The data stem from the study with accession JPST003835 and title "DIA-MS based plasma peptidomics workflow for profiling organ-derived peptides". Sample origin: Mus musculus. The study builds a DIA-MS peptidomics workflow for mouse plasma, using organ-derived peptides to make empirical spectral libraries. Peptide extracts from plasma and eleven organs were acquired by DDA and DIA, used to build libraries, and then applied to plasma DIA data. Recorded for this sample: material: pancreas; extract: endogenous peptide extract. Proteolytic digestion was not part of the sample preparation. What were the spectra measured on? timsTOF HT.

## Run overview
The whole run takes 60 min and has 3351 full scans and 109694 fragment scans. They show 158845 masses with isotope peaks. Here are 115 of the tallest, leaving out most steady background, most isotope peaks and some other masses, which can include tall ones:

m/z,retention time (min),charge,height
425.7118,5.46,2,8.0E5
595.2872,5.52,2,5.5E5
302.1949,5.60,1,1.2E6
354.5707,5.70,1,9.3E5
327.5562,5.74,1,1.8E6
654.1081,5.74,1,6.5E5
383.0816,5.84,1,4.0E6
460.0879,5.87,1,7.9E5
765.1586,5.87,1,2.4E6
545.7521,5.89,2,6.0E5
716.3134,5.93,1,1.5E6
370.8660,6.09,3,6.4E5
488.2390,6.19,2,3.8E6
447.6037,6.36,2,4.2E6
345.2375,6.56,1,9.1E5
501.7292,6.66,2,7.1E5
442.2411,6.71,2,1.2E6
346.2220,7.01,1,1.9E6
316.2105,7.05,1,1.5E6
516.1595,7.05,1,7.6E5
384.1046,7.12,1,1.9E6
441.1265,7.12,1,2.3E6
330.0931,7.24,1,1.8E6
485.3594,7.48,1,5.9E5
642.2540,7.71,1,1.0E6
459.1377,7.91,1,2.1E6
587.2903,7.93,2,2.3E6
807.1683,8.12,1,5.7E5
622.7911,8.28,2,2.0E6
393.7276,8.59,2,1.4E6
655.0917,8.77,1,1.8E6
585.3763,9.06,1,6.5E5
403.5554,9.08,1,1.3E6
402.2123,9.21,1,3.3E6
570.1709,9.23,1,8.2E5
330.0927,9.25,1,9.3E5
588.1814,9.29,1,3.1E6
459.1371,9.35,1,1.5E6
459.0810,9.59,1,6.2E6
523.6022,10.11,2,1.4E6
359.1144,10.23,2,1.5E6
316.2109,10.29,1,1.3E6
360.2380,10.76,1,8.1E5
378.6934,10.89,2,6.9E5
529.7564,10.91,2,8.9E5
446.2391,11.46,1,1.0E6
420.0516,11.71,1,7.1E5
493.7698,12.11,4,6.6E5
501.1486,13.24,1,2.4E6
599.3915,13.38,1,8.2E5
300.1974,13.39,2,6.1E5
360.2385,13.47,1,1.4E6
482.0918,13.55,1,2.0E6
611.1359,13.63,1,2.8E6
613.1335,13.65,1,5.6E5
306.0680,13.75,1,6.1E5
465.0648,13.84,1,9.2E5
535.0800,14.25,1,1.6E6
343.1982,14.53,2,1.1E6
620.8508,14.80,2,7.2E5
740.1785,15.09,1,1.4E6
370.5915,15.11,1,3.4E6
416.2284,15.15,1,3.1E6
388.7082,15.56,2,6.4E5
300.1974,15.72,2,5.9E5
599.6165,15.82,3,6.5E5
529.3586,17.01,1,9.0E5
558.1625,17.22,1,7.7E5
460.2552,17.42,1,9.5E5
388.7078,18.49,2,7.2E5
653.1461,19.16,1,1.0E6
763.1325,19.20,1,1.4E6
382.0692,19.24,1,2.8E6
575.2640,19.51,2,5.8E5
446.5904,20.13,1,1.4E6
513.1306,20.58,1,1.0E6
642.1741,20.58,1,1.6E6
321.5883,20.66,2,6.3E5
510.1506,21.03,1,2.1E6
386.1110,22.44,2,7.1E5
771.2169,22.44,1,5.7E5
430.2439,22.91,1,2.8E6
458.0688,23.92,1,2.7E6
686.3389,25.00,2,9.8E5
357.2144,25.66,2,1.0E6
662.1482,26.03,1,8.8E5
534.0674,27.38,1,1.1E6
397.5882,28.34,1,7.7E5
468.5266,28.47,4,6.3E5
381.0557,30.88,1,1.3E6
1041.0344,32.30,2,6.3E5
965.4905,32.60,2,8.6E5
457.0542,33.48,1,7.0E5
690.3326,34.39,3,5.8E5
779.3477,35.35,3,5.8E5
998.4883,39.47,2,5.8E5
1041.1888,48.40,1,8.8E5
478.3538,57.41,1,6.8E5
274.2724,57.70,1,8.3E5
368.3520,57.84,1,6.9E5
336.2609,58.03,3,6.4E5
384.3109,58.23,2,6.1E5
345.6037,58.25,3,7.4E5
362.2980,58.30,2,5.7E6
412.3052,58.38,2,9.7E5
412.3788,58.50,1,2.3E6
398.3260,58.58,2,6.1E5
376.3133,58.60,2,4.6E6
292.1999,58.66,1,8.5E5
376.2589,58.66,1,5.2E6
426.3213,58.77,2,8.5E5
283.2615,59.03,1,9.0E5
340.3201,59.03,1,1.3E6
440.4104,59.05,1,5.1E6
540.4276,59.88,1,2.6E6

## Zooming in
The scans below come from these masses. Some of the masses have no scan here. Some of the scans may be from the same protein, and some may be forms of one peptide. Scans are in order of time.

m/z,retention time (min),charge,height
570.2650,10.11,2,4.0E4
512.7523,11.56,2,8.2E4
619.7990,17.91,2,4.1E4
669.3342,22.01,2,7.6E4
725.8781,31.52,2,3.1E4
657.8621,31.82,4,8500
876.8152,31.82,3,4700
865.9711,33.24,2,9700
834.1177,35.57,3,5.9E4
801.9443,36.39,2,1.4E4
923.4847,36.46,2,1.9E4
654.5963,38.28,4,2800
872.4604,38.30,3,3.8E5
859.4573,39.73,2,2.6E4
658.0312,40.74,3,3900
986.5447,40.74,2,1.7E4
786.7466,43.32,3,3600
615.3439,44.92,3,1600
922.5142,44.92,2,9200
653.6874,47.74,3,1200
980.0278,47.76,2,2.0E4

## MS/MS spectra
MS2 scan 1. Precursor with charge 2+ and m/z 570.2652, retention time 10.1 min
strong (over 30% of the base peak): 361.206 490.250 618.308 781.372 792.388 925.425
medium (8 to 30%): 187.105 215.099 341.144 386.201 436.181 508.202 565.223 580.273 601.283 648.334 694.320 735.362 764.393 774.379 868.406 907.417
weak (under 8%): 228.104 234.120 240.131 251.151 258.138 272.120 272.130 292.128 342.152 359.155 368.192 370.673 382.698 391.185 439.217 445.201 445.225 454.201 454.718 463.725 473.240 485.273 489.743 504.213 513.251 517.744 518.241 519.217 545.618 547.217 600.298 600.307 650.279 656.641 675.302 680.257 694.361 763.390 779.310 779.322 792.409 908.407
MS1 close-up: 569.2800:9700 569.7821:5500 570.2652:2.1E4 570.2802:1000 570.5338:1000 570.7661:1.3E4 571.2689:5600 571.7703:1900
First choice: DVGSYQEKVD (99%)
Protein: Scavenger receptor cysteine-rich domain-containing protein DMBT1 (Dmbt1, Q60997)
Fragment matches: {"361.206": "y3 +KVD", "490.250": "y4 +E", "618.308": "y5 +Q", "781.372": "y6 +Y", "391.185": "y6²⁺", "868.406": "y7 +S", "925.425": "y8 +G", "215.099": "b2 +DV", "272.120": "b3 +G", "359.155": "b4 +S", "650.279": "b6 +YQ", "779.322": "b7 +E", "907.417": "b8 +K", "600.298": "y5-H2O", "601.283": "y5-NH3", "908.407": "y8-NH3", "341.144": "b4-H2O", "504.213": "b5-H2O", "445.201": "b8-H2O²⁺", "187.105": "a2", "292.128": "int. YQ", "368.192": "int. QEK-H2O", "386.201": "int. QEK", "436.181": "int. GSYQ", "485.273": "int. QEKV", "508.202": "int. SYQE"}

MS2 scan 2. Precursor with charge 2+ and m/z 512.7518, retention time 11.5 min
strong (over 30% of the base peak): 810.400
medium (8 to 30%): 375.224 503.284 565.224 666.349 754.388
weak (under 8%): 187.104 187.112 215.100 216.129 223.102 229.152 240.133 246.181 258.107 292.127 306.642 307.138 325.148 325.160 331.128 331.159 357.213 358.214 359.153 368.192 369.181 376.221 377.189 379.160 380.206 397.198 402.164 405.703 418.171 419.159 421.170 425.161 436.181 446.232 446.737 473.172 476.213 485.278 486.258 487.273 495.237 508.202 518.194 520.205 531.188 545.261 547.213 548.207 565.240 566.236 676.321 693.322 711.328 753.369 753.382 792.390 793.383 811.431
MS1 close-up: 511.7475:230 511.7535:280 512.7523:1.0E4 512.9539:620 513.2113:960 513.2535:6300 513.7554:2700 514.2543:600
Compared with scan 1, the neutral mass is about 115.03 Da lighter. The peaks in common include that scan's b2 and b4. Shifted by that mass: that scan's y3 to 246.181 (y2 here), y4 to 375.224 (y3 here), y5 to 503.284 (y4 here), y6 to 666.349 (y5 here), y7 to 753.382 (y6 here).
First choice: DVGSYQEKV (99%)
Protein: Scavenger receptor cysteine-rich domain-containing protein DMBT1 (Dmbt1, Q60997)
Fragment matches: {"246.181": "y2 +KV", "375.224": "y3 +E", "503.284": "y4 +Q", "666.349": "y5 +Y", "753.382": "y6 +S", "377.189": "y6²⁺", "810.400": "y7 +G", "405.703": "y7²⁺", "215.100": "b2 +DV", "359.153": "b4 +GS", "229.152": "y2-NH3", "357.213": "y3-H2O", "485.278": "y4-H2O", "486.258": "y4-NH3", "325.160": "y5-NH3²⁺", "368.192": "y6-H2O²⁺", "792.390": "y7-H2O", "793.383": "y7-NH3", "446.232": "y8-H2O²⁺", "331.159": "a4", "258.107": "int. QE", "292.127": "int. YQ", "379.160": "int. SYQ", "421.170": "int. YQE", "436.181": "int. GSYQ", "508.202": "int. SYQE"}

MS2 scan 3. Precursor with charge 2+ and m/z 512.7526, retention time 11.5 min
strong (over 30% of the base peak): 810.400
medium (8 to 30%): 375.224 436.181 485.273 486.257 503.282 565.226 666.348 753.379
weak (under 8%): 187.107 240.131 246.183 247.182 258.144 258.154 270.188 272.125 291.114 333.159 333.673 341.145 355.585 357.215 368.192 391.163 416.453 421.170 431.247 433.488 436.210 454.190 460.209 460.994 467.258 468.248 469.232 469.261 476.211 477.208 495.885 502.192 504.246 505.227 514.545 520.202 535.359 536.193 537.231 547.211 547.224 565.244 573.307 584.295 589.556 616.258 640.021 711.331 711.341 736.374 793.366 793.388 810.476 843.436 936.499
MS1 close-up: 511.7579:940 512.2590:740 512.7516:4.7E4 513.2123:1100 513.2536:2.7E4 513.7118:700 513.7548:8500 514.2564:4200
Same precursor as scan 2 and at about the same time. Recurring here: that scan's y2, y3, y4, y5, y6 and y7.
First choice: DVGSYQEKV (99%)
Protein: Scavenger receptor cysteine-rich domain-containing protein DMBT1 (Dmbt1, Q60997)
Fragment matches: {"246.183": "y2 +KV", "375.224": "y3 +E", "503.282": "y4 +Q", "666.348": "y5 +Y", "333.673": "y5²⁺", "753.379": "y6 +S", "810.400": "y7 +G", "272.125": "b3 +DVG", "357.215": "y3-H2O", "485.273": "y4-H2O", "486.257": "y4-NH3", "368.192": "y6-H2O²⁺", "793.366": "y7-NH3", "341.145": "b4-H2O", "187.107": "a2", "258.144": "int. EK", "421.170": "int. YQE", "436.181": "int. GSYQ"}

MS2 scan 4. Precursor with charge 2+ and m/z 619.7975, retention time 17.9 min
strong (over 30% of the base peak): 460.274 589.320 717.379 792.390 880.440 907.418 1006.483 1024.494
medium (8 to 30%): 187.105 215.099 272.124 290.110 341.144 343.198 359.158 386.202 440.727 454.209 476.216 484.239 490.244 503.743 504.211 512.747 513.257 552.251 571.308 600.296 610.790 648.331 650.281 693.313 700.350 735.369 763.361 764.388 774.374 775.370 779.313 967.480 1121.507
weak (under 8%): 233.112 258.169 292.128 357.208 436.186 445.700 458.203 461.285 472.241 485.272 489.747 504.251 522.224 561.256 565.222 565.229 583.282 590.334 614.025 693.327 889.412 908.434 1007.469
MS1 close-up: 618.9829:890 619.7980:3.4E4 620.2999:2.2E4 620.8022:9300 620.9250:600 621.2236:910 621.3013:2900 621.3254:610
Against scan 1, this peptide measures about 99.06 Da heavier. Shared peaks include that scan's b2, b3, b4, b6, b7 and b8. Shifted by that mass, divided by the ion's charge: that scan's y3 to 460.274 (y4 here), y4 to 589.320 (y5 here), y5 to 717.379 (y6 here), y6 to 880.440 (y7 here), y6²⁺ to 440.727 (y7²⁺ here).
First choice: DVGSYQEKVDV (99%)
Protein: Scavenger receptor cysteine-rich domain-containing protein DMBT1 (Dmbt1, Q60997)
Fragment matches: {"233.112": "y2 +DV", "460.274": "y4 +KV", "589.320": "y5 +E", "717.379": "y6 +Q", "880.440": "y7 +Y", "440.727": "y7²⁺", "967.480": "y8 +S", "484.239": "y8²⁺", "1024.494": "y9 +G", "512.747": "y9²⁺", "215.099": "b2 +DV", "272.124": "b3 +G", "359.158": "b4 +S", "522.224": "b5 +Y", "650.281": "b6 +Q", "779.313": "b7 +E", "907.418": "b8 +K", "454.209": "b8²⁺", "1006.483": "b9 +V", "503.743": "b9²⁺", "1121.507": "b10 +D", "561.256": "b10²⁺", "571.308": "y5-H2O", "700.350": "y6-NH3", "1007.469": "y9-NH3", "341.144": "b4-H2O", "504.211": "b5-H2O", "889.412": "b8-H2O", "445.700": "b8-NH3²⁺", "552.251": "b10-H2O²⁺", "187.105": "a2", "610.790": "precursor-H2O²⁺", "292.128": "int. YQ", "343.198": "int. KVD", "386.202": "int. QEK", "472.241": "int. EKVD", "485.272": "int. QEKV"}

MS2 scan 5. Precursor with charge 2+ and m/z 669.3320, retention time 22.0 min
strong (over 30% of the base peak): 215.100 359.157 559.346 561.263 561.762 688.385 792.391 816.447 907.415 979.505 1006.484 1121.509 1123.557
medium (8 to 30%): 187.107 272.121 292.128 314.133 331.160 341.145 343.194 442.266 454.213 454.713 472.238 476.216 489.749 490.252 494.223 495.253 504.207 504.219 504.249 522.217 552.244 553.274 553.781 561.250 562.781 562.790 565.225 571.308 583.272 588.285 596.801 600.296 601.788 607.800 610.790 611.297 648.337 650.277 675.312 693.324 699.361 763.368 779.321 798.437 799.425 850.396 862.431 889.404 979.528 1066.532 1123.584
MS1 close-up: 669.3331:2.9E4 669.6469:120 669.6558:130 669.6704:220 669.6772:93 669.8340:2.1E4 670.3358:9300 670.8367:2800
Against scan 4, this peptide measures about 99.07 Da heavier. Shared peaks include that scan's b5, b6, b7, b8, b8²⁺, b9, b10 and b10²⁺. Moved by the same mass, divided by the ion's charge: that scan's y4 to 559.346 (y5 here), y5 to 688.385 (y6 here), y6 to 816.447 (y7 here), y7 to 979.505 (y8 here), y7²⁺ to 490.252 (y8²⁺ here).
First choice: DVGSYQEKVDVV (99%)
Protein: Scavenger receptor cysteine-rich domain-containing protein DMBT1 (Dmbt1, Q60997)
Fragment matches: {"559.346": "y5", "688.385": "y6 +E", "816.447": "y7 +Q", "979.505": "y8 +Y", "490.252": "y8²⁺", "1066.532": "y9 +S", "1123.557": "y10 +G", "215.100": "b2 +DV", "272.121": "b3 +G", "359.157": "b4 +S", "522.217": "b5 +Y", "650.277": "b6 +Q", "779.321": "b7 +E", "907.415": "b8 +K", "454.213": "b8²⁺", "1006.484": "b9 +V", "1121.509": "b10 +D", "561.263": "b10²⁺", "610.790": "b11²⁺ +V", "798.437": "y7-H2O", "799.425": "y7-NH3", "553.274": "y10-H2O²⁺", "553.781": "y10-NH3²⁺", "341.145": "b4-H2O", "504.207": "b5-H2O", "889.404": "b8-H2O", "552.244": "b10-H2O²⁺", "601.788": "b11-H2O²⁺", "187.107": "a2", "331.160": "a4", "494.223": "a5", "292.128": "int. YQ", "442.266": "int. KVDV", "472.238": "int. EKVD"}

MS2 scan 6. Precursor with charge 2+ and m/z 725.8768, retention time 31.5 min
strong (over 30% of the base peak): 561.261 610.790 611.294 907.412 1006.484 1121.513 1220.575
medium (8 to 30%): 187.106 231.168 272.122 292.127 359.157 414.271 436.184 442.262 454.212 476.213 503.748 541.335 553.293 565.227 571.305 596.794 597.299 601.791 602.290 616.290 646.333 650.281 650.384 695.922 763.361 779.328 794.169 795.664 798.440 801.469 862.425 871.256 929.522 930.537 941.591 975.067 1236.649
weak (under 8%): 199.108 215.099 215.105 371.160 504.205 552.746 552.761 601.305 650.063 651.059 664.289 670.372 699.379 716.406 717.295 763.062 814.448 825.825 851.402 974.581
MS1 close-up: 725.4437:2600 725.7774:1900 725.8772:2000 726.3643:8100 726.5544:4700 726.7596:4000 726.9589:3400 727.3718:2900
Against scan 5, the neutral mass is about 113.09 Da heavier. The peaks in common include that scan's b6, b7, b8, b8²⁺, b9, b10, b10²⁺ and b11²⁺. Shifted by that mass: scan 5's y6 to 801.469 (y7 here), y7 to 929.522 (y8 here), y10 to 1236.649 (y11 here).
First choice: DVGSYQEKVDVVL (99%)
Protein: Scavenger receptor cysteine-rich domain-containing protein DMBT1 (Dmbt1, Q60997)
Fragment matches: {"231.168": "y2 +VL", "801.469": "y7", "929.522": "y8 +Q", "1236.649": "y11 +GSY", "215.105": "b2 +DV", "272.122": "b3 +G", "359.157": "b4 +S", "650.281": "b6 +YQ", "779.328": "b7 +E", "907.412": "b8 +K", "454.212": "b8²⁺", "1006.484": "b9 +V", "503.748": "b9²⁺", "1121.513": "b10 +D", "561.261": "b10²⁺", "1220.575": "b11 +V", "610.790": "b11²⁺", "504.205": "b5-H2O", "552.746": "b10-NH3²⁺", "601.791": "b11-H2O²⁺", "602.290": "b11-NH3²⁺", "187.106": "a2", "292.127": "int. YQ", "436.184": "int. GSYQ", "611.294": "b11²⁺ iso1"}

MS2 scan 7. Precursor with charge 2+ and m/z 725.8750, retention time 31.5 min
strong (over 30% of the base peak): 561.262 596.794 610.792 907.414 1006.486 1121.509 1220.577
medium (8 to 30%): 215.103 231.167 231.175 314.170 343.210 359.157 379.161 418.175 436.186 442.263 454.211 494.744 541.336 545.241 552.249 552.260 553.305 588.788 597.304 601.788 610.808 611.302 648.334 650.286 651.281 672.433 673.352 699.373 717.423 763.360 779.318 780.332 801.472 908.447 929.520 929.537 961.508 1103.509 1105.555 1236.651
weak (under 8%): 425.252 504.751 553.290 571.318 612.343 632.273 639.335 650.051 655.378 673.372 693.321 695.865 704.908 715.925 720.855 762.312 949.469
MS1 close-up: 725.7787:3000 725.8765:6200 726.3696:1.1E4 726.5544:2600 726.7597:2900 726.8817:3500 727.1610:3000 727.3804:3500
Same precursor as scan 6 and at about the same time. Recurring here: that scan's b10, b10²⁺, b11, b11²⁺, y2, y7, y8 and y11.
First choice: DVGSYQEKVDVVL (99%)
Protein: Scavenger receptor cysteine-rich domain-containing protein DMBT1 (Dmbt1, Q60997)
Fragment matches: {"231.167": "y2 +VL", "672.433": "y6", "801.472": "y7 +E", "929.537": "y8 +Q", "1236.651": "y11 +GSY", "215.103": "b2 +DV", "359.157": "b4 +GS", "650.286": "b6 +YQ", "779.318": "b7 +E", "907.414": "b8 +K", "454.211": "b8²⁺", "1006.486": "b9 +V", "1121.509": "b10 +D", "561.262": "b10²⁺", "1220.577": "b11 +V", "610.792": "b11²⁺", "632.273": "b6-H2O", "494.744": "b9-H2O²⁺", "1103.509": "b10-H2O", "552.249": "b10-H2O²⁺", "601.788": "b11-H2O²⁺", "314.170": "int. VDV", "379.161": "int. SYQ", "436.186": "int. GSYQ", "442.263": "int. KVDV"}

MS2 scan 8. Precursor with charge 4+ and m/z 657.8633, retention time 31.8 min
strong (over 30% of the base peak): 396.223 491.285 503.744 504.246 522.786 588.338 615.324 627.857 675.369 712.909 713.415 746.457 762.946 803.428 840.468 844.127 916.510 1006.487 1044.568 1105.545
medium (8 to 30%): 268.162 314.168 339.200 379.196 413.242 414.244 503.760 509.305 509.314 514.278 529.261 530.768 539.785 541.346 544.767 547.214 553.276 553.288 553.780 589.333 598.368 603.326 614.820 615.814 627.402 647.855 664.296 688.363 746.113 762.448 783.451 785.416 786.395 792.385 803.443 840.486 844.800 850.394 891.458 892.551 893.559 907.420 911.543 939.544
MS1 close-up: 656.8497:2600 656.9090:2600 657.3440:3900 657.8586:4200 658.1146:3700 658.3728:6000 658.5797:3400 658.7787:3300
First choice: VGSYQEKVDVVLGPIQLQSPSKEK (99%)
Protein: Scavenger receptor cysteine-rich domain-containing protein DMBT1 (Dmbt1, Q60997)
Fragment matches: {"491.285": "y4", "588.338": "y5 +P", "675.369": "y6 +S", "803.428": "y7 +Q", "916.510": "y8 +L", "1044.568": "y9 +Q", "522.786": "y9²⁺", "627.857": "y11²⁺ +PI", "712.909": "y13²⁺ +LG", "762.448": "y14²⁺ +V", "664.296": "b6", "792.385": "b7 +K", "891.458": "b8 +V", "1006.487": "b9 +D", "503.744": "b9²⁺", "1105.545": "b10 +V", "553.276": "b10²⁺", "785.416": "y7-H2O", "786.395": "y7-NH3", "514.278": "y9-NH3²⁺", "647.855": "y12-NH3²⁺", "544.767": "b10-NH3²⁺", "339.200": "int. PIQ", "396.223": "int. GPIQ", "413.242": "int. VDVV", "504.246": "b9²⁺ iso1", "553.780": "b10²⁺ iso1", "713.415": "y13²⁺ iso1", "762.946": "y14²⁺ iso1"}

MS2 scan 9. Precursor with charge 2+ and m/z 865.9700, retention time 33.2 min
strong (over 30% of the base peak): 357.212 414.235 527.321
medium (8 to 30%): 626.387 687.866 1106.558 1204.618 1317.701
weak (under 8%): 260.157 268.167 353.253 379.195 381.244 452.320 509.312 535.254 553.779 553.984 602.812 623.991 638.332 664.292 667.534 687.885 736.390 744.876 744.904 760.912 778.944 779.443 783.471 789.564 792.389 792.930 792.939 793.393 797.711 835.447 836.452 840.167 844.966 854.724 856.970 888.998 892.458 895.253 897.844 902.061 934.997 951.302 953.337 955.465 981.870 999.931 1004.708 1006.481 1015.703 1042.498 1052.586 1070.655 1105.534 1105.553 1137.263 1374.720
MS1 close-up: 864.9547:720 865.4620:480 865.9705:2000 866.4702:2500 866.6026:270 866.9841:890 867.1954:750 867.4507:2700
Relative to scan 8, this peptide measures about 897.50 Da lighter. Recurring here: that scan's b6, b7, b9 and b10.
First choice: VGSYQEKVDVVLGPIQ (99%)
Protein: Scavenger receptor cysteine-rich domain-containing protein DMBT1 (Dmbt1, Q60997)
Fragment matches: {"260.157": "y2 +IQ", "357.212": "y3 +P", "414.235": "y4 +G", "527.321": "y5 +L", "626.387": "y6 +V", "535.254": "b5", "664.292": "b6 +E", "792.389": "b7 +K", "1006.481": "b9 +VD", "1105.553": "b10 +V", "1204.618": "b11 +V", "602.812": "b11²⁺", "1317.701": "b12 +L", "1374.720": "b13 +G", "687.866": "b13²⁺", "736.390": "b14²⁺ +P", "792.939": "b15²⁺ +I", "856.970": "precursor-H2O²⁺", "268.167": "int. LGP"}

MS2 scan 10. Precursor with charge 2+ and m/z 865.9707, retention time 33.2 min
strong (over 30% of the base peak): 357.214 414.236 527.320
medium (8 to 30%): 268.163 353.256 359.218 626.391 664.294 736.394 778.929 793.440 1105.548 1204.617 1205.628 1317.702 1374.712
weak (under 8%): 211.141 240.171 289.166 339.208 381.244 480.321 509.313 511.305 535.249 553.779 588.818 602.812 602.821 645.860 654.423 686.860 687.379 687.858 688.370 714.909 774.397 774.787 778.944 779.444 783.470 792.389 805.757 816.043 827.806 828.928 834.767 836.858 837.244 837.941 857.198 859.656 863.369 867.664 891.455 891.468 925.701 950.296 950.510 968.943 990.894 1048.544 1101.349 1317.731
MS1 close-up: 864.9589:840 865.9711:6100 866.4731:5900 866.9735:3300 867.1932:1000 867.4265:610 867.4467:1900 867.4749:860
The same precursor as scan 9 and at about the same time. The peaks in common include that scan's b12, b13, b13²⁺, b14²⁺, y3, y4, y5 and y6.
First choice: VGSYQEKVDVVLGPIQ (99%)
Protein: Scavenger receptor cysteine-rich domain-containing protein DMBT1 (Dmbt1, Q60997)
Fragment matches: {"357.214": "y3 +PIQ", "414.236": "y4 +G", "527.320": "y5 +L", "626.391": "y6 +V", "535.249": "b5", "664.294": "b6 +E", "792.389": "b7 +K", "891.455": "b8 +V", "1105.548": "b10 +DV", "1204.617": "b11 +V", "602.812": "b11²⁺", "1317.702": "b12 +L", "1374.712": "b13 +G", "687.858": "b13²⁺", "736.394": "b14²⁺ +P", "778.929": "y14-H2O²⁺", "268.163": "int. LGP", "1205.628": "b11 iso1"}

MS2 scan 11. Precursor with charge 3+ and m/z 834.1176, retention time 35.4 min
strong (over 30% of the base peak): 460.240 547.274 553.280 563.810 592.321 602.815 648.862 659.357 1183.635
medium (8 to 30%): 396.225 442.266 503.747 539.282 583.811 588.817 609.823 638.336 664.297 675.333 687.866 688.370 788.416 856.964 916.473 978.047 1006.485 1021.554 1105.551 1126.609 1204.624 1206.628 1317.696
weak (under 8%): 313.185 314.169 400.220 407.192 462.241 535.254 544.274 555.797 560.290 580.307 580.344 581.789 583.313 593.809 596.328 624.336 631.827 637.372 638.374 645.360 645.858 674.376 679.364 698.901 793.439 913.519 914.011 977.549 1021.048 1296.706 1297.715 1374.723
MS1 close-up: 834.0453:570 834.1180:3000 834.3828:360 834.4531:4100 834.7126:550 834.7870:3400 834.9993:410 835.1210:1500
Against scan 8, the neutral mass is about 128.09 Da lighter. Recurring here: scan 8's b6, b9, b9²⁺, b10 and b10²⁺. Shifted by that mass: that scan's y5 to 460.240 (y4 here), y6 to 547.274 (y5 here), y7 to 675.333 (y6 here), y8 to 788.416 (y7 here), y9 to 916.473 (y8 here).
First choice: VGSYQEKVDVVLGPIQLQSPSKE (99%)
Protein: Scavenger receptor cysteine-rich domain-containing protein DMBT1 (Dmbt1, Q60997)
Fragment matches: {"460.240": "y4", "547.274": "y5 +S", "675.333": "y6 +Q", "788.416": "y7 +L", "916.473": "y8 +Q", "1126.609": "y10 +PI", "563.810": "y10²⁺", "1183.635": "y11 +G", "592.321": "y11²⁺", "1296.706": "y12 +L", "648.862": "y12²⁺", "407.192": "b4", "535.254": "b5 +Q", "664.297": "b6 +E", "1006.485": "b9 +KVD", "503.747": "b9²⁺", "1105.551": "b10 +V", "553.280": "b10²⁺", "1204.624": "b11 +V", "602.815": "b11²⁺", "1317.696": "b12 +L", "659.357": "b12²⁺", "1374.723": "b13 +G", "687.866": "b13²⁺", "856.964": "b16²⁺ +PIQ", "913.519": "b17²⁺ +L", "977.549": "b18²⁺ +Q", "1021.048": "b19²⁺ +S", "583.313": "y11-H2O²⁺", "583.811": "y11-NH3²⁺", "544.274": "b10-H2O²⁺", "593.809": "b11-H2O²⁺", "313.185": "int. PSK", "314.169": "int. VDV", "396.225": "int. GPIQ", "400.220": "int. SPSK", "442.266": "int. KVDV", "580.344": "int. PIQLQ", "688.370": "b13²⁺ iso1", "978.047": "b18²⁺ iso1", "1297.715": "y12 iso1"}

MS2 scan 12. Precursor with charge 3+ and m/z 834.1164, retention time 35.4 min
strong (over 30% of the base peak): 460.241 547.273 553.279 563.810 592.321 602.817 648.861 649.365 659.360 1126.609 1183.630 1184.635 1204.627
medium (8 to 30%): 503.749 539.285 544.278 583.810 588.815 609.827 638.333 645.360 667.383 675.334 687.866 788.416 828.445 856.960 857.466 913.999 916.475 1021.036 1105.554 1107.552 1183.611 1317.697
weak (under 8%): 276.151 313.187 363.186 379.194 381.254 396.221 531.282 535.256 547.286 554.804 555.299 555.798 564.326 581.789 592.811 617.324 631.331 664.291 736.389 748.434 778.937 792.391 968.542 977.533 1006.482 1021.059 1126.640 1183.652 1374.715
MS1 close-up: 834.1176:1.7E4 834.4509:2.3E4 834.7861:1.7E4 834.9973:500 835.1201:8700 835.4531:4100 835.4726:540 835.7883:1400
Same precursor as scan 11 and at about the same time. Shared peaks include that scan's y6, y7, y8, y10, y10²⁺, y11, y11²⁺ and y12²⁺.
First choice: VGSYQEKVDVVLGPIQLQSPSKE (99%)
Protein: Scavenger receptor cysteine-rich domain-containing protein DMBT1 (Dmbt1, Q60997)
Fragment matches: {"276.151": "y2 +KE", "363.186": "y3 +S", "460.241": "y4 +P", "547.273": "y5 +S", "675.334": "y6 +Q", "788.416": "y7 +L", "916.475": "y8 +Q", "1126.609": "y10 +PI", "563.810": "y10²⁺", "1183.630": "y11 +G", "592.321": "y11²⁺", "648.861": "y12²⁺ +L", "535.256": "b5", "664.291": "b6 +E", "792.391": "b7 +K", "1006.482": "b9 +VD", "503.749": "b9²⁺", "1105.554": "b10 +V", "553.279": "b10²⁺", "1204.627": "b11 +V", "602.817": "b11²⁺", "1317.697": "b12 +L", "659.360": "b12²⁺", "1374.715": "b13 +G", "687.866": "b13²⁺", "736.389": "b14²⁺ +P", "856.960": "b16²⁺ +IQ", "977.533": "b18²⁺ +LQ", "1021.059": "b19²⁺ +S", "554.804": "y10-H2O²⁺", "555.299": "y10-NH3²⁺", "583.810": "y11-NH3²⁺", "544.278": "b10-H2O²⁺", "968.542": "b18-H2O²⁺", "828.445": "precursor-NH3³⁺", "313.187": "int. PSK", "555.798": "y10-NH3²⁺ iso1", "649.365": "y12²⁺ iso1", "857.466": "b16²⁺ iso1", "1184.635": "y11 iso1"}

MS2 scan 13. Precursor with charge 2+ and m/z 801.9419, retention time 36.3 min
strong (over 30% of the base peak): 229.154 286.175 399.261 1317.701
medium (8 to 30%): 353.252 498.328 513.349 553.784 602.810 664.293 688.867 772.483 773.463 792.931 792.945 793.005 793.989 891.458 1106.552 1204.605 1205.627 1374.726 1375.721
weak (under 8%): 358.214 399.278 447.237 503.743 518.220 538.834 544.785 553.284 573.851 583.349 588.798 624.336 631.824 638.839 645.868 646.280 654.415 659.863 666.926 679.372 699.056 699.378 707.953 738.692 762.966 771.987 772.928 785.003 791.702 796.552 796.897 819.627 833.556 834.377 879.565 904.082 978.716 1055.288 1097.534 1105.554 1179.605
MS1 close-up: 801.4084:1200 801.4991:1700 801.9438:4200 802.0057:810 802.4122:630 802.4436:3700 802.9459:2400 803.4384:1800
Relative to scan 9, this peptide measures about 128.06 Da lighter. The peaks in common include that scan's b6, b10, b11, b11²⁺, b12 and b13. Shifted by that mass: that scan's y3 to 229.154 (y2 here), y4 to 286.175 (y3 here), y5 to 399.261 (y4 here), y6 to 498.328 (y5 here).
First choice: VGSYQEKVDVVLGPI (99%)
Protein: Scavenger receptor cysteine-rich domain-containing protein DMBT1 (Dmbt1, Q60997)
Fragment matches: {"229.154": "y2 +PI", "286.175": "y3 +G", "399.261": "y4 +L", "498.328": "y5 +V", "664.293": "b6", "891.458": "b8 +KV", "503.743": "b9²⁺ +D", "1105.554": "b10 +V", "553.284": "b10²⁺", "1204.605": "b11 +V", "602.810": "b11²⁺", "1317.701": "b12 +L", "1374.726": "b13 +G", "518.220": "b5-NH3", "646.280": "b6-H2O", "792.931": "precursor-H2O²⁺"}

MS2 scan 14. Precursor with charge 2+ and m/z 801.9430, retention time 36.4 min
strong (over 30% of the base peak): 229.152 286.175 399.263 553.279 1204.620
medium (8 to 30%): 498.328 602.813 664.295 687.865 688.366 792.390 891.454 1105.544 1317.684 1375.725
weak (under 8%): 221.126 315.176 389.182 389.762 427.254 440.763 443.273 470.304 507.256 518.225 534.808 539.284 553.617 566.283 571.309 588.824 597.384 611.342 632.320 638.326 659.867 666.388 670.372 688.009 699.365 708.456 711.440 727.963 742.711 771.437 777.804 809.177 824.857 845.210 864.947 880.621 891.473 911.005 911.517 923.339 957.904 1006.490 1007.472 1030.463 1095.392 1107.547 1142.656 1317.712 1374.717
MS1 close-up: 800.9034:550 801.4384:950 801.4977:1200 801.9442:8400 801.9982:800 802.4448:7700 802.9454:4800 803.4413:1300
The same precursor as scan 13 and at about the same time. The peaks in common include scan 13's b11, b11²⁺, b12, b13, y2, y3, y4 and y5.
First choice: VGSYQEKVDVVLGPI (99%)
Protein: Scavenger receptor cysteine-rich domain-containing protein DMBT1 (Dmbt1, Q60997)
Fragment matches: {"229.152": "y2 +PI", "286.175": "y3 +G", "399.263": "y4 +L", "498.328": "y5 +V", "470.304": "y9²⁺", "534.808": "y10²⁺ +E", "664.295": "b6", "792.390": "b7 +K", "891.454": "b8 +V", "1006.490": "b9 +D", "1105.544": "b10 +V", "553.279": "b10²⁺", "1204.620": "b11 +V", "602.813": "b11²⁺", "1317.712": "b12 +L", "1374.717": "b13 +G", "687.865": "b13²⁺", "389.182": "b4-H2O", "518.225": "b5-NH3", "427.254": "int. DVVL", "688.366": "b13²⁺ iso1"}

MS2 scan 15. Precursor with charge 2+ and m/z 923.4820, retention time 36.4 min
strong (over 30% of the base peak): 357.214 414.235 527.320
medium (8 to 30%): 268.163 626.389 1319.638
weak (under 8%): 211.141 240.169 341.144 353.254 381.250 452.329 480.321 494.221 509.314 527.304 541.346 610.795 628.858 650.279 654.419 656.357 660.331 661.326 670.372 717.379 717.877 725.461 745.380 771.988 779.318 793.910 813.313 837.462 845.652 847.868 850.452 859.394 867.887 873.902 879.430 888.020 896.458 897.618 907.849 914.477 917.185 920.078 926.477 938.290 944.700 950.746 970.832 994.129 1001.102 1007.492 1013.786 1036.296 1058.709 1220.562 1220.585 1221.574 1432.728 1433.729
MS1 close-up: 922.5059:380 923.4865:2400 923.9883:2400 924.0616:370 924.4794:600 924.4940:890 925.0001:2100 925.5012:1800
Against scan 10, the neutral mass is about 115.02 Da heavier. Recurring here: that scan's y3, y4, y5 and y6. Moved by the same mass, divided by the ion's charge: that scan's b5 to 650.279 (b6 here), b6 to 779.318 (b7 here), b10 to 1220.585 (b11 here), b11 to 1319.638 (b12 here), b11²⁺ to 660.331 (b12²⁺ here).
First choice: DVGSYQEKVDVVLGPIQ (99%)
Protein: Scavenger receptor cysteine-rich domain-containing protein DMBT1 (Dmbt1, Q60997)
Fragment matches: {"357.214": "y3 +PIQ", "414.235": "y4 +G", "527.320": "y5 +L", "626.389": "y6 +V", "725.461": "y7 +V", "650.279": "b6", "779.318": "b7 +E", "1220.585": "b11", "610.795": "b11²⁺", "1319.638": "b12 +V", "660.331": "b12²⁺", "1432.728": "b13 +L", "745.380": "b14²⁺ +G", "793.910": "b15²⁺ +P", "850.452": "b16²⁺ +I", "341.144": "b4-H2O", "914.477": "precursor-H2O²⁺", "381.250": "int. LGPI"}

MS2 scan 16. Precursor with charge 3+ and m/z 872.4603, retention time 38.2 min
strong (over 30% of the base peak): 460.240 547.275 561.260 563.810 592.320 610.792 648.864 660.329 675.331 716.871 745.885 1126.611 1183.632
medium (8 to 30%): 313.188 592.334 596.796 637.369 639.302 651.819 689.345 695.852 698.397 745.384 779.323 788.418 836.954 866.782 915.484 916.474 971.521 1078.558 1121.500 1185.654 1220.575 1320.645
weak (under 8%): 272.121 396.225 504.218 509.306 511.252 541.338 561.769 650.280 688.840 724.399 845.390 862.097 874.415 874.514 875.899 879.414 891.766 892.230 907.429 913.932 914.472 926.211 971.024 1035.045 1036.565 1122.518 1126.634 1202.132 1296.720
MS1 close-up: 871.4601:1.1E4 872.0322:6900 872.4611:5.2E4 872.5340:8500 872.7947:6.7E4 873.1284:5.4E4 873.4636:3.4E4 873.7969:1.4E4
Compared with scan 11, this peptide measures about 115.03 Da heavier. Shared peaks include scan 11's y7, y8, y10, y10²⁺, y11, y11²⁺, y12 and y12²⁺. Shifted by that mass, divided by the ion's charge: scan 11's b5 to 650.280 (b6 here), b6 to 779.323 (b7 here), b9 to 1121.500 (b10 here), b9²⁺ to 561.260 (b10²⁺ here), b10 to 1220.575 (b11 here).
First choice: DVGSYQEKVDVVLGPIQLQSPSKE (99%)
Protein: Scavenger receptor cysteine-rich domain-containing protein DMBT1 (Dmbt1, Q60997)
Fragment matches: {"460.240": "y4", "547.275": "y5 +S", "675.331": "y6 +Q", "788.418": "y7 +L", "916.474": "y8 +Q", "1126.611": "y10 +PI", "563.810": "y10²⁺", "1183.632": "y11 +G", "592.320": "y11²⁺", "1296.720": "y12 +L", "648.864": "y12²⁺", "698.397": "y13²⁺ +V", "272.121": "b3 +DVG", "650.280": "b6 +SYQ", "779.323": "b7 +E", "907.429": "b8 +K", "1121.500": "b10 +VD", "561.260": "b10²⁺", "1220.575": "b11 +V", "610.792": "b11²⁺", "660.329": "b12²⁺ +V", "716.871": "b13²⁺ +L", "745.384": "b14²⁺ +G", "914.472": "b17²⁺ +PIQ", "971.024": "b18²⁺ +L", "1035.045": "b19²⁺ +Q", "1078.558": "b20²⁺ +S", "504.218": "b5-H2O", "651.819": "b12-NH3²⁺", "866.782": "precursor-NH3³⁺", "313.188": "int. PSK", "396.225": "int. GPIQ", "745.885": "b14²⁺ iso1"}

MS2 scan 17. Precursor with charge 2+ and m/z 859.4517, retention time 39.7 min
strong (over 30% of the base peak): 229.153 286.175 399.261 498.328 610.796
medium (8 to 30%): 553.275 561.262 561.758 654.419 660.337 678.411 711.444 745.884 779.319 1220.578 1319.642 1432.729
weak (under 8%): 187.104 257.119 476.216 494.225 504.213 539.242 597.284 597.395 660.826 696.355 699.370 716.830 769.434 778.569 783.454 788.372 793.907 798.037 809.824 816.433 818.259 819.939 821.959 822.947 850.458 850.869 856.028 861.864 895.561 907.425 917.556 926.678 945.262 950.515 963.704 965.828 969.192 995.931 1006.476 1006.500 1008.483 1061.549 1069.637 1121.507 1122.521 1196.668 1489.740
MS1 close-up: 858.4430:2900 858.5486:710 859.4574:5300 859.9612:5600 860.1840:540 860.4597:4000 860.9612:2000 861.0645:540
Relative to scan 14, the neutral mass is about 115.02 Da heavier. Recurring here: scan 14's y2, y3, y4 and y5. Moved by the same mass: that scan's b6 to 779.319 (b7 here), b7 to 907.425 (b8 here), b8 to 1006.476 (b9 here), b9 to 1121.507 (b10 here), b10 to 1220.578 (b11 here).
First choice: DVGSYQEKVDVVLGPI (99%)
Protein: Scavenger receptor cysteine-rich domain-containing protein DMBT1 (Dmbt1, Q60997)
Fragment matches: {"229.153": "y2 +PI", "286.175": "y3 +G", "399.261": "y4 +L", "498.328": "y5 +V", "597.395": "y6 +V", "1196.668": "y11", "779.319": "b7", "907.425": "b8 +K", "1006.476": "b9 +V", "1121.507": "b10 +D", "561.262": "b10²⁺", "1220.578": "b11 +V", "610.796": "b11²⁺", "1319.642": "b12 +V", "660.337": "b12²⁺", "1432.729": "b13 +L", "1489.740": "b14 +G", "793.907": "b15²⁺ +P", "504.213": "b5-H2O", "850.458": "precursor-H2O²⁺"}

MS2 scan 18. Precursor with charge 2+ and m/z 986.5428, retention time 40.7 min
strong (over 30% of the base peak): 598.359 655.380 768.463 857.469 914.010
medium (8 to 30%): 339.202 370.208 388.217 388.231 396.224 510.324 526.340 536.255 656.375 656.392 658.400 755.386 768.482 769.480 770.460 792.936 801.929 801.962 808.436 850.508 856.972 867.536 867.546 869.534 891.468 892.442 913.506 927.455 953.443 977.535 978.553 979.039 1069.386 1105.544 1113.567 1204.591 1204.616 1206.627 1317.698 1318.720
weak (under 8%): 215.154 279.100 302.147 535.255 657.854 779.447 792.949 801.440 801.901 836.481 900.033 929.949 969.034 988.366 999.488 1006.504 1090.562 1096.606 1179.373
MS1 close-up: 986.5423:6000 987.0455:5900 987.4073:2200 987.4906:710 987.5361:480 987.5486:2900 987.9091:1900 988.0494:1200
Relative to scan 10, the neutral mass is about 241.14 Da heavier. The peaks in common include scan 10's b5, b8, b10, b11 and b12. Shifted by that mass, divided by the ion's charge: that scan's b14²⁺ to 856.972 (b16²⁺ here), y3 to 598.359 (y5 here), y4 to 655.380 (y6 here), y5 to 768.463 (y7 here), y6 to 867.536 (y8 here).
First choice: VGSYQEKVDVVLGPIQLQ (99%)
Protein: Scavenger receptor cysteine-rich domain-containing protein DMBT1 (Dmbt1, Q60997)
Fragment matches: {"388.217": "y3 +QLQ", "598.359": "y5 +PI", "655.380": "y6 +G", "768.463": "y7 +L", "867.536": "y8 +V", "535.255": "b5", "891.468": "b8 +EKV", "1006.504": "b9 +D", "1105.544": "b10 +V", "1204.616": "b11 +V", "1317.698": "b12 +L", "792.936": "b15²⁺ +GPI", "856.972": "b16²⁺ +Q", "913.506": "b17²⁺ +L", "370.208": "y3-H2O", "850.508": "y8-NH3", "977.535": "precursor-H2O²⁺", "339.202": "int. PIQ", "396.224": "int. GPIQ", "914.010": "b17²⁺ iso1"}

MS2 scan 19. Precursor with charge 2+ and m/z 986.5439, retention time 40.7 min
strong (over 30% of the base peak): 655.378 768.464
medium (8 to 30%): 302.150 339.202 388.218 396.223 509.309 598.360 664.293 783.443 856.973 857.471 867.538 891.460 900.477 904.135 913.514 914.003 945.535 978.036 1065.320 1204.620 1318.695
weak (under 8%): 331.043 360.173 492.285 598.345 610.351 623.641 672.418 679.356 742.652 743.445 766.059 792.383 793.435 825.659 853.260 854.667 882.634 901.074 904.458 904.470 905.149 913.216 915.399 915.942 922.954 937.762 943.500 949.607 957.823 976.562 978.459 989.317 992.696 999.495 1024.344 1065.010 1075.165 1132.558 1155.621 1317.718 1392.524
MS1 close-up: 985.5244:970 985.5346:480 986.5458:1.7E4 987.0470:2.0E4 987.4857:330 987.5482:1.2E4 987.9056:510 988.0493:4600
Same precursor as scan 18 and at about the same time. The peaks in common include that scan's b12, b16²⁺, b17²⁺, y3, y5, y6, y7 and y8.
First choice: VGSYQEKVDVVLGPIQLQ (99%)
Protein: Scavenger receptor cysteine-rich domain-containing protein DMBT1 (Dmbt1, Q60997)
Fragment matches: {"388.218": "y3 +QLQ", "598.360": "y5 +PI", "655.378": "y6 +G", "768.464": "y7 +L", "867.538": "y8 +V", "783.443": "y14²⁺", "664.293": "b6", "792.383": "b7 +K", "891.460": "b8 +V", "1204.620": "b11 +DVV", "1317.718": "b12 +L", "856.973": "b16²⁺", "913.514": "b17²⁺ +L", "679.356": "b13-NH3²⁺", "978.036": "precursor-NH3²⁺", "339.202": "int. PIQ", "396.223": "int. GPIQ", "857.471": "b16²⁺ iso1"}

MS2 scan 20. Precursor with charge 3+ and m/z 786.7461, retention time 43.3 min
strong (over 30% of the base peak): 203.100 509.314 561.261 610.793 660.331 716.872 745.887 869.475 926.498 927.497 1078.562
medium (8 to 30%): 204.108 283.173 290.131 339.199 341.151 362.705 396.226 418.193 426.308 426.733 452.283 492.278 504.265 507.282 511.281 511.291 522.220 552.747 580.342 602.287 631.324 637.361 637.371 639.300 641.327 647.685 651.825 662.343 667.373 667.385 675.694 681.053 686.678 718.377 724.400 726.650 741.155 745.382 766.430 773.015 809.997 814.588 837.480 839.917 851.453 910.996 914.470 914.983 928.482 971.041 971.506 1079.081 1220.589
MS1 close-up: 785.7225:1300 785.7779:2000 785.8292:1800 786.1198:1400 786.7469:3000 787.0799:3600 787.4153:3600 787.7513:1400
Against scan 16, this peptide measures about 257.14 Da lighter. Recurring here: scan 16's b10²⁺, b11, b11²⁺, b12²⁺, b13²⁺, b14²⁺, b17²⁺ and b20²⁺. Shifted by that mass: scan 16's y4 to 203.100 (y2 here), y5 to 290.131 (y3 here), y6 to 418.193 (y4 here), y10 to 869.475 (y8 here), y11 to 926.498 (y9 here).
First choice: DVGSYQEKVDVVLGPIQLQSPS (90%)
Protein: Scavenger receptor cysteine-rich domain-containing protein DMBT1 (Dmbt1, Q60997)
Fragment matches: {"203.100": "y2 +PS", "290.131": "y3 +S", "418.193": "y4 +Q", "869.475": "y8", "926.498": "y9 +G", "522.220": "b5", "561.261": "b10²⁺", "1220.589": "b11 +V", "610.793": "b11²⁺", "660.331": "b12²⁺ +V", "716.872": "b13²⁺ +L", "745.382": "b14²⁺ +G", "914.470": "b17²⁺ +PIQ", "1078.562": "b20²⁺ +LQS", "641.327": "y6-H2O", "851.453": "y8-H2O", "341.151": "b4-H2O", "552.747": "b10-NH3²⁺", "602.287": "b11-NH3²⁺", "651.825": "b12-NH3²⁺", "396.226": "int. GPIQ", "580.342": "int. PIQLQ", "667.373": "int. PIQLQS", "745.887": "b14²⁺ iso1", "927.497": "y9 iso1"}

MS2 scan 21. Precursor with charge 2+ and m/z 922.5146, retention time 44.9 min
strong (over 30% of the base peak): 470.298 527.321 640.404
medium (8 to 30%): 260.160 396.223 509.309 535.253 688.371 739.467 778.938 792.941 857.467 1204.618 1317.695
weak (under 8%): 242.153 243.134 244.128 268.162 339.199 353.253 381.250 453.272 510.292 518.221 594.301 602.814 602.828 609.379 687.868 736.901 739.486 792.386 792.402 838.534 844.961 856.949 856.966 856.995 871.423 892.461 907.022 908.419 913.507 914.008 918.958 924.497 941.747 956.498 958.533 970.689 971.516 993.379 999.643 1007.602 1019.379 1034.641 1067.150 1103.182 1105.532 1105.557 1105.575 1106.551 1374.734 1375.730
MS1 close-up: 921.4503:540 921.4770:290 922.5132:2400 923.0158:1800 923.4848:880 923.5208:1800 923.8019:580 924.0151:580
Relative to scan 10, the neutral mass is about 113.09 Da heavier. Shared peaks include scan 10's b5, b7, b10, b11, b11²⁺, b12, b13 and b13²⁺. Moved by the same mass, divided by the ion's charge: scan 10's b14²⁺ to 792.941 (b15²⁺ here), y3 to 470.298 (y4 here), y4 to 527.321 (y5 here), y5 to 640.404 (y6 here), y6 to 739.467 (y7 here).
First choice: VGSYQEKVDVVLGPIQL (99%)
Protein: Scavenger receptor cysteine-rich domain-containing protein DMBT1 (Dmbt1, Q60997)
Fragment matches: {"260.160": "y2 +QL", "470.298": "y4 +PI", "527.321": "y5 +G", "640.404": "y6 +L", "739.467": "y7 +V", "838.534": "y8 +V", "244.128": "b3 +VGS", "535.253": "b5 +YQ", "792.386": "b7 +EK", "1105.557": "b10 +VDV", "1204.618": "b11 +V", "602.814": "b11²⁺", "1317.695": "b12 +L", "1374.734": "b13 +G", "687.868": "b13²⁺", "792.941": "b15²⁺ +PI", "856.966": "b16²⁺ +Q", "243.134": "y2-NH3", "453.272": "y4-NH3", "510.292": "y5-NH3", "1034.641": "y10-H2O", "518.221": "b5-NH3", "594.301": "b11-NH3²⁺", "913.507": "precursor-H2O²⁺", "914.008": "precursor-NH3²⁺", "381.250": "int. LGPI", "396.223": "int. GPIQ"}

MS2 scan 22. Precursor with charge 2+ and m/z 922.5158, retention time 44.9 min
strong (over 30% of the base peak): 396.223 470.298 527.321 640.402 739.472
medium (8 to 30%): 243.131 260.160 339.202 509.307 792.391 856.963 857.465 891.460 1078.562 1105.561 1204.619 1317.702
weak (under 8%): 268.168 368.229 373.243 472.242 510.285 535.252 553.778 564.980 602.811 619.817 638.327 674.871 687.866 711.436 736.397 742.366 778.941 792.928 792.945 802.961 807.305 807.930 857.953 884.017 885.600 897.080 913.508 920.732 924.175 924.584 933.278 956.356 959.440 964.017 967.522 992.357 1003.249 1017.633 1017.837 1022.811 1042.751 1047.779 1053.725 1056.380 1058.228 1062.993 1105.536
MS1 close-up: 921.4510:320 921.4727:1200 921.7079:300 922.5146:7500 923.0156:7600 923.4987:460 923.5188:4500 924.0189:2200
Same precursor as scan 21 and at about the same time. The peaks in common include scan 21's b13²⁺, b15²⁺, b16²⁺, y2, y4, y5, y6 and y7.
First choice: VGSYQEKVDVVLGPIQL (99%)
Protein: Scavenger receptor cysteine-rich domain-containing protein DMBT1 (Dmbt1, Q60997)
Fragment matches: {"260.160": "y2 +QL", "373.243": "y3 +I", "470.298": "y4 +P", "527.321": "y5 +G", "640.402": "y6 +L", "739.472": "y7 +V", "535.252": "b5", "792.391": "b7 +EK", "891.460": "b8 +V", "1105.561": "b10 +DV", "1204.619": "b11 +V", "602.811": "b11²⁺", "1317.702": "b12 +L", "687.866": "b13²⁺ +G", "736.397": "b14²⁺ +P", "792.928": "b15²⁺ +I", "856.963": "b16²⁺ +Q", "243.131": "y2-NH3", "510.285": "y5-NH3", "913.508": "precursor-H2O²⁺", "339.202": "int. PIQ", "396.223": "int. GPIQ", "472.242": "int. EKVD", "857.465": "b16²⁺ iso1"}

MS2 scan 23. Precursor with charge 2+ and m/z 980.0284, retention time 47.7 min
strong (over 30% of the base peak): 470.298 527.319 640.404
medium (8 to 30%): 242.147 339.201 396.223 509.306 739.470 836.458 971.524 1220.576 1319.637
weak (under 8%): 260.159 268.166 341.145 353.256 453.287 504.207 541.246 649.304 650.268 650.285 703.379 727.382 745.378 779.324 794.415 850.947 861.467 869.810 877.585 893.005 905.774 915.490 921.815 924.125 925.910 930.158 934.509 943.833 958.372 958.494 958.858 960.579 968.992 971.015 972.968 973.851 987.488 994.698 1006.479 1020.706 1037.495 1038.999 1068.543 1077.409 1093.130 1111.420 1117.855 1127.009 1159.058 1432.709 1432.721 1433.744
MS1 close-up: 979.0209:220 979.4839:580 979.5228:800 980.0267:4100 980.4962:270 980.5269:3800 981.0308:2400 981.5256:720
Against scan 15, the neutral mass is about 113.09 Da heavier. Recurring here: that scan's b6, b7, b11, b12, b13 and b14²⁺. Shifted by that mass: scan 15's y3 to 470.298 (y4 here), y4 to 527.319 (y5 here), y5 to 640.404 (y6 here), y6 to 739.470 (y7 here).
First choice: DVGSYQEKVDVVLGPIQL (90%)
Protein: Scavenger receptor cysteine-rich domain-containing protein DMBT1 (Dmbt1, Q60997)
Fragment matches: {"260.159": "y2 +QL", "470.298": "y4 +PI", "527.319": "y5 +G", "640.404": "y6 +L", "739.470": "y7 +V", "650.285": "b6", "779.324": "b7 +E", "1006.479": "b9 +KV", "1220.576": "b11 +DV", "1319.637": "b12 +V", "1432.721": "b13 +L", "745.378": "b14²⁺ +G", "242.147": "y2-H2O", "341.145": "b4-H2O", "504.207": "b5-H2O", "971.015": "precursor-H2O²⁺", "971.524": "precursor-NH3²⁺", "268.166": "int. LGP", "339.201": "int. PIQ", "396.223": "int. GPIQ"}

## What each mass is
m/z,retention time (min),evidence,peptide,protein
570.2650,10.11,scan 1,DVGSYQEKVD,Dmbt1
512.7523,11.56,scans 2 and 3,DVGSYQEKV,Dmbt1
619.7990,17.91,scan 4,DVGSYQEKVDV,Dmbt1
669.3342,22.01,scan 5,DVGSYQEKVDVV,Dmbt1
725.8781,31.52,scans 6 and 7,DVGSYQEKVDVVL,Dmbt1
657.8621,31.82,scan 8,VGSYQEKVDVVLGPIQLQSPSKEK,Dmbt1
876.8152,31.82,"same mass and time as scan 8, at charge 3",VGSYQEKVDVVLGPIQLQSPSKEK,Dmbt1
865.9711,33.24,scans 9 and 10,VGSYQEKVDVVLGPIQ,Dmbt1
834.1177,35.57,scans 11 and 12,VGSYQEKVDVVLGPIQLQSPSKE,Dmbt1
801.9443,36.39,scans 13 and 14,VGSYQEKVDVVLGPI,Dmbt1
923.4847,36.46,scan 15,DVGSYQEKVDVVLGPIQ,Dmbt1
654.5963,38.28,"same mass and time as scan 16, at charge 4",DVGSYQEKVDVVLGPIQLQSPSKE,Dmbt1
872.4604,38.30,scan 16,DVGSYQEKVDVVLGPIQLQSPSKE,Dmbt1
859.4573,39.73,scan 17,DVGSYQEKVDVVLGPI,Dmbt1
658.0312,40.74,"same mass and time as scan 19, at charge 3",VGSYQEKVDVVLGPIQLQ,Dmbt1
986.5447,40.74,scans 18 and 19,VGSYQEKVDVVLGPIQLQ,Dmbt1
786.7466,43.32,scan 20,DVGSYQEKVDVVLGPIQLQSPS,Dmbt1
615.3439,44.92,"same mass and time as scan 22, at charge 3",VGSYQEKVDVVLGPIQL,Dmbt1
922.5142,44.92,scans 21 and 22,VGSYQEKVDVVLGPIQL,Dmbt1
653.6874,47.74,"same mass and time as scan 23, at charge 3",DVGSYQEKVDVVLGPIQL,Dmbt1
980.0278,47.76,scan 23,DVGSYQEKVDVVLGPIQL,Dmbt1

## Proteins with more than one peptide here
- Scans 1, 2, 3, 4, 5, 6, 7, 8, 9, 10, 11, 12, 13, 14, 15, 16, 17, 18, 19, 20, 21, 22 and 23: 16 peptides of Scavenger receptor cysteine-rich domain-containing protein DMBT1 (Dmbt1, Q60997). These scans cover residues 2003-2027 of its 2085 residues.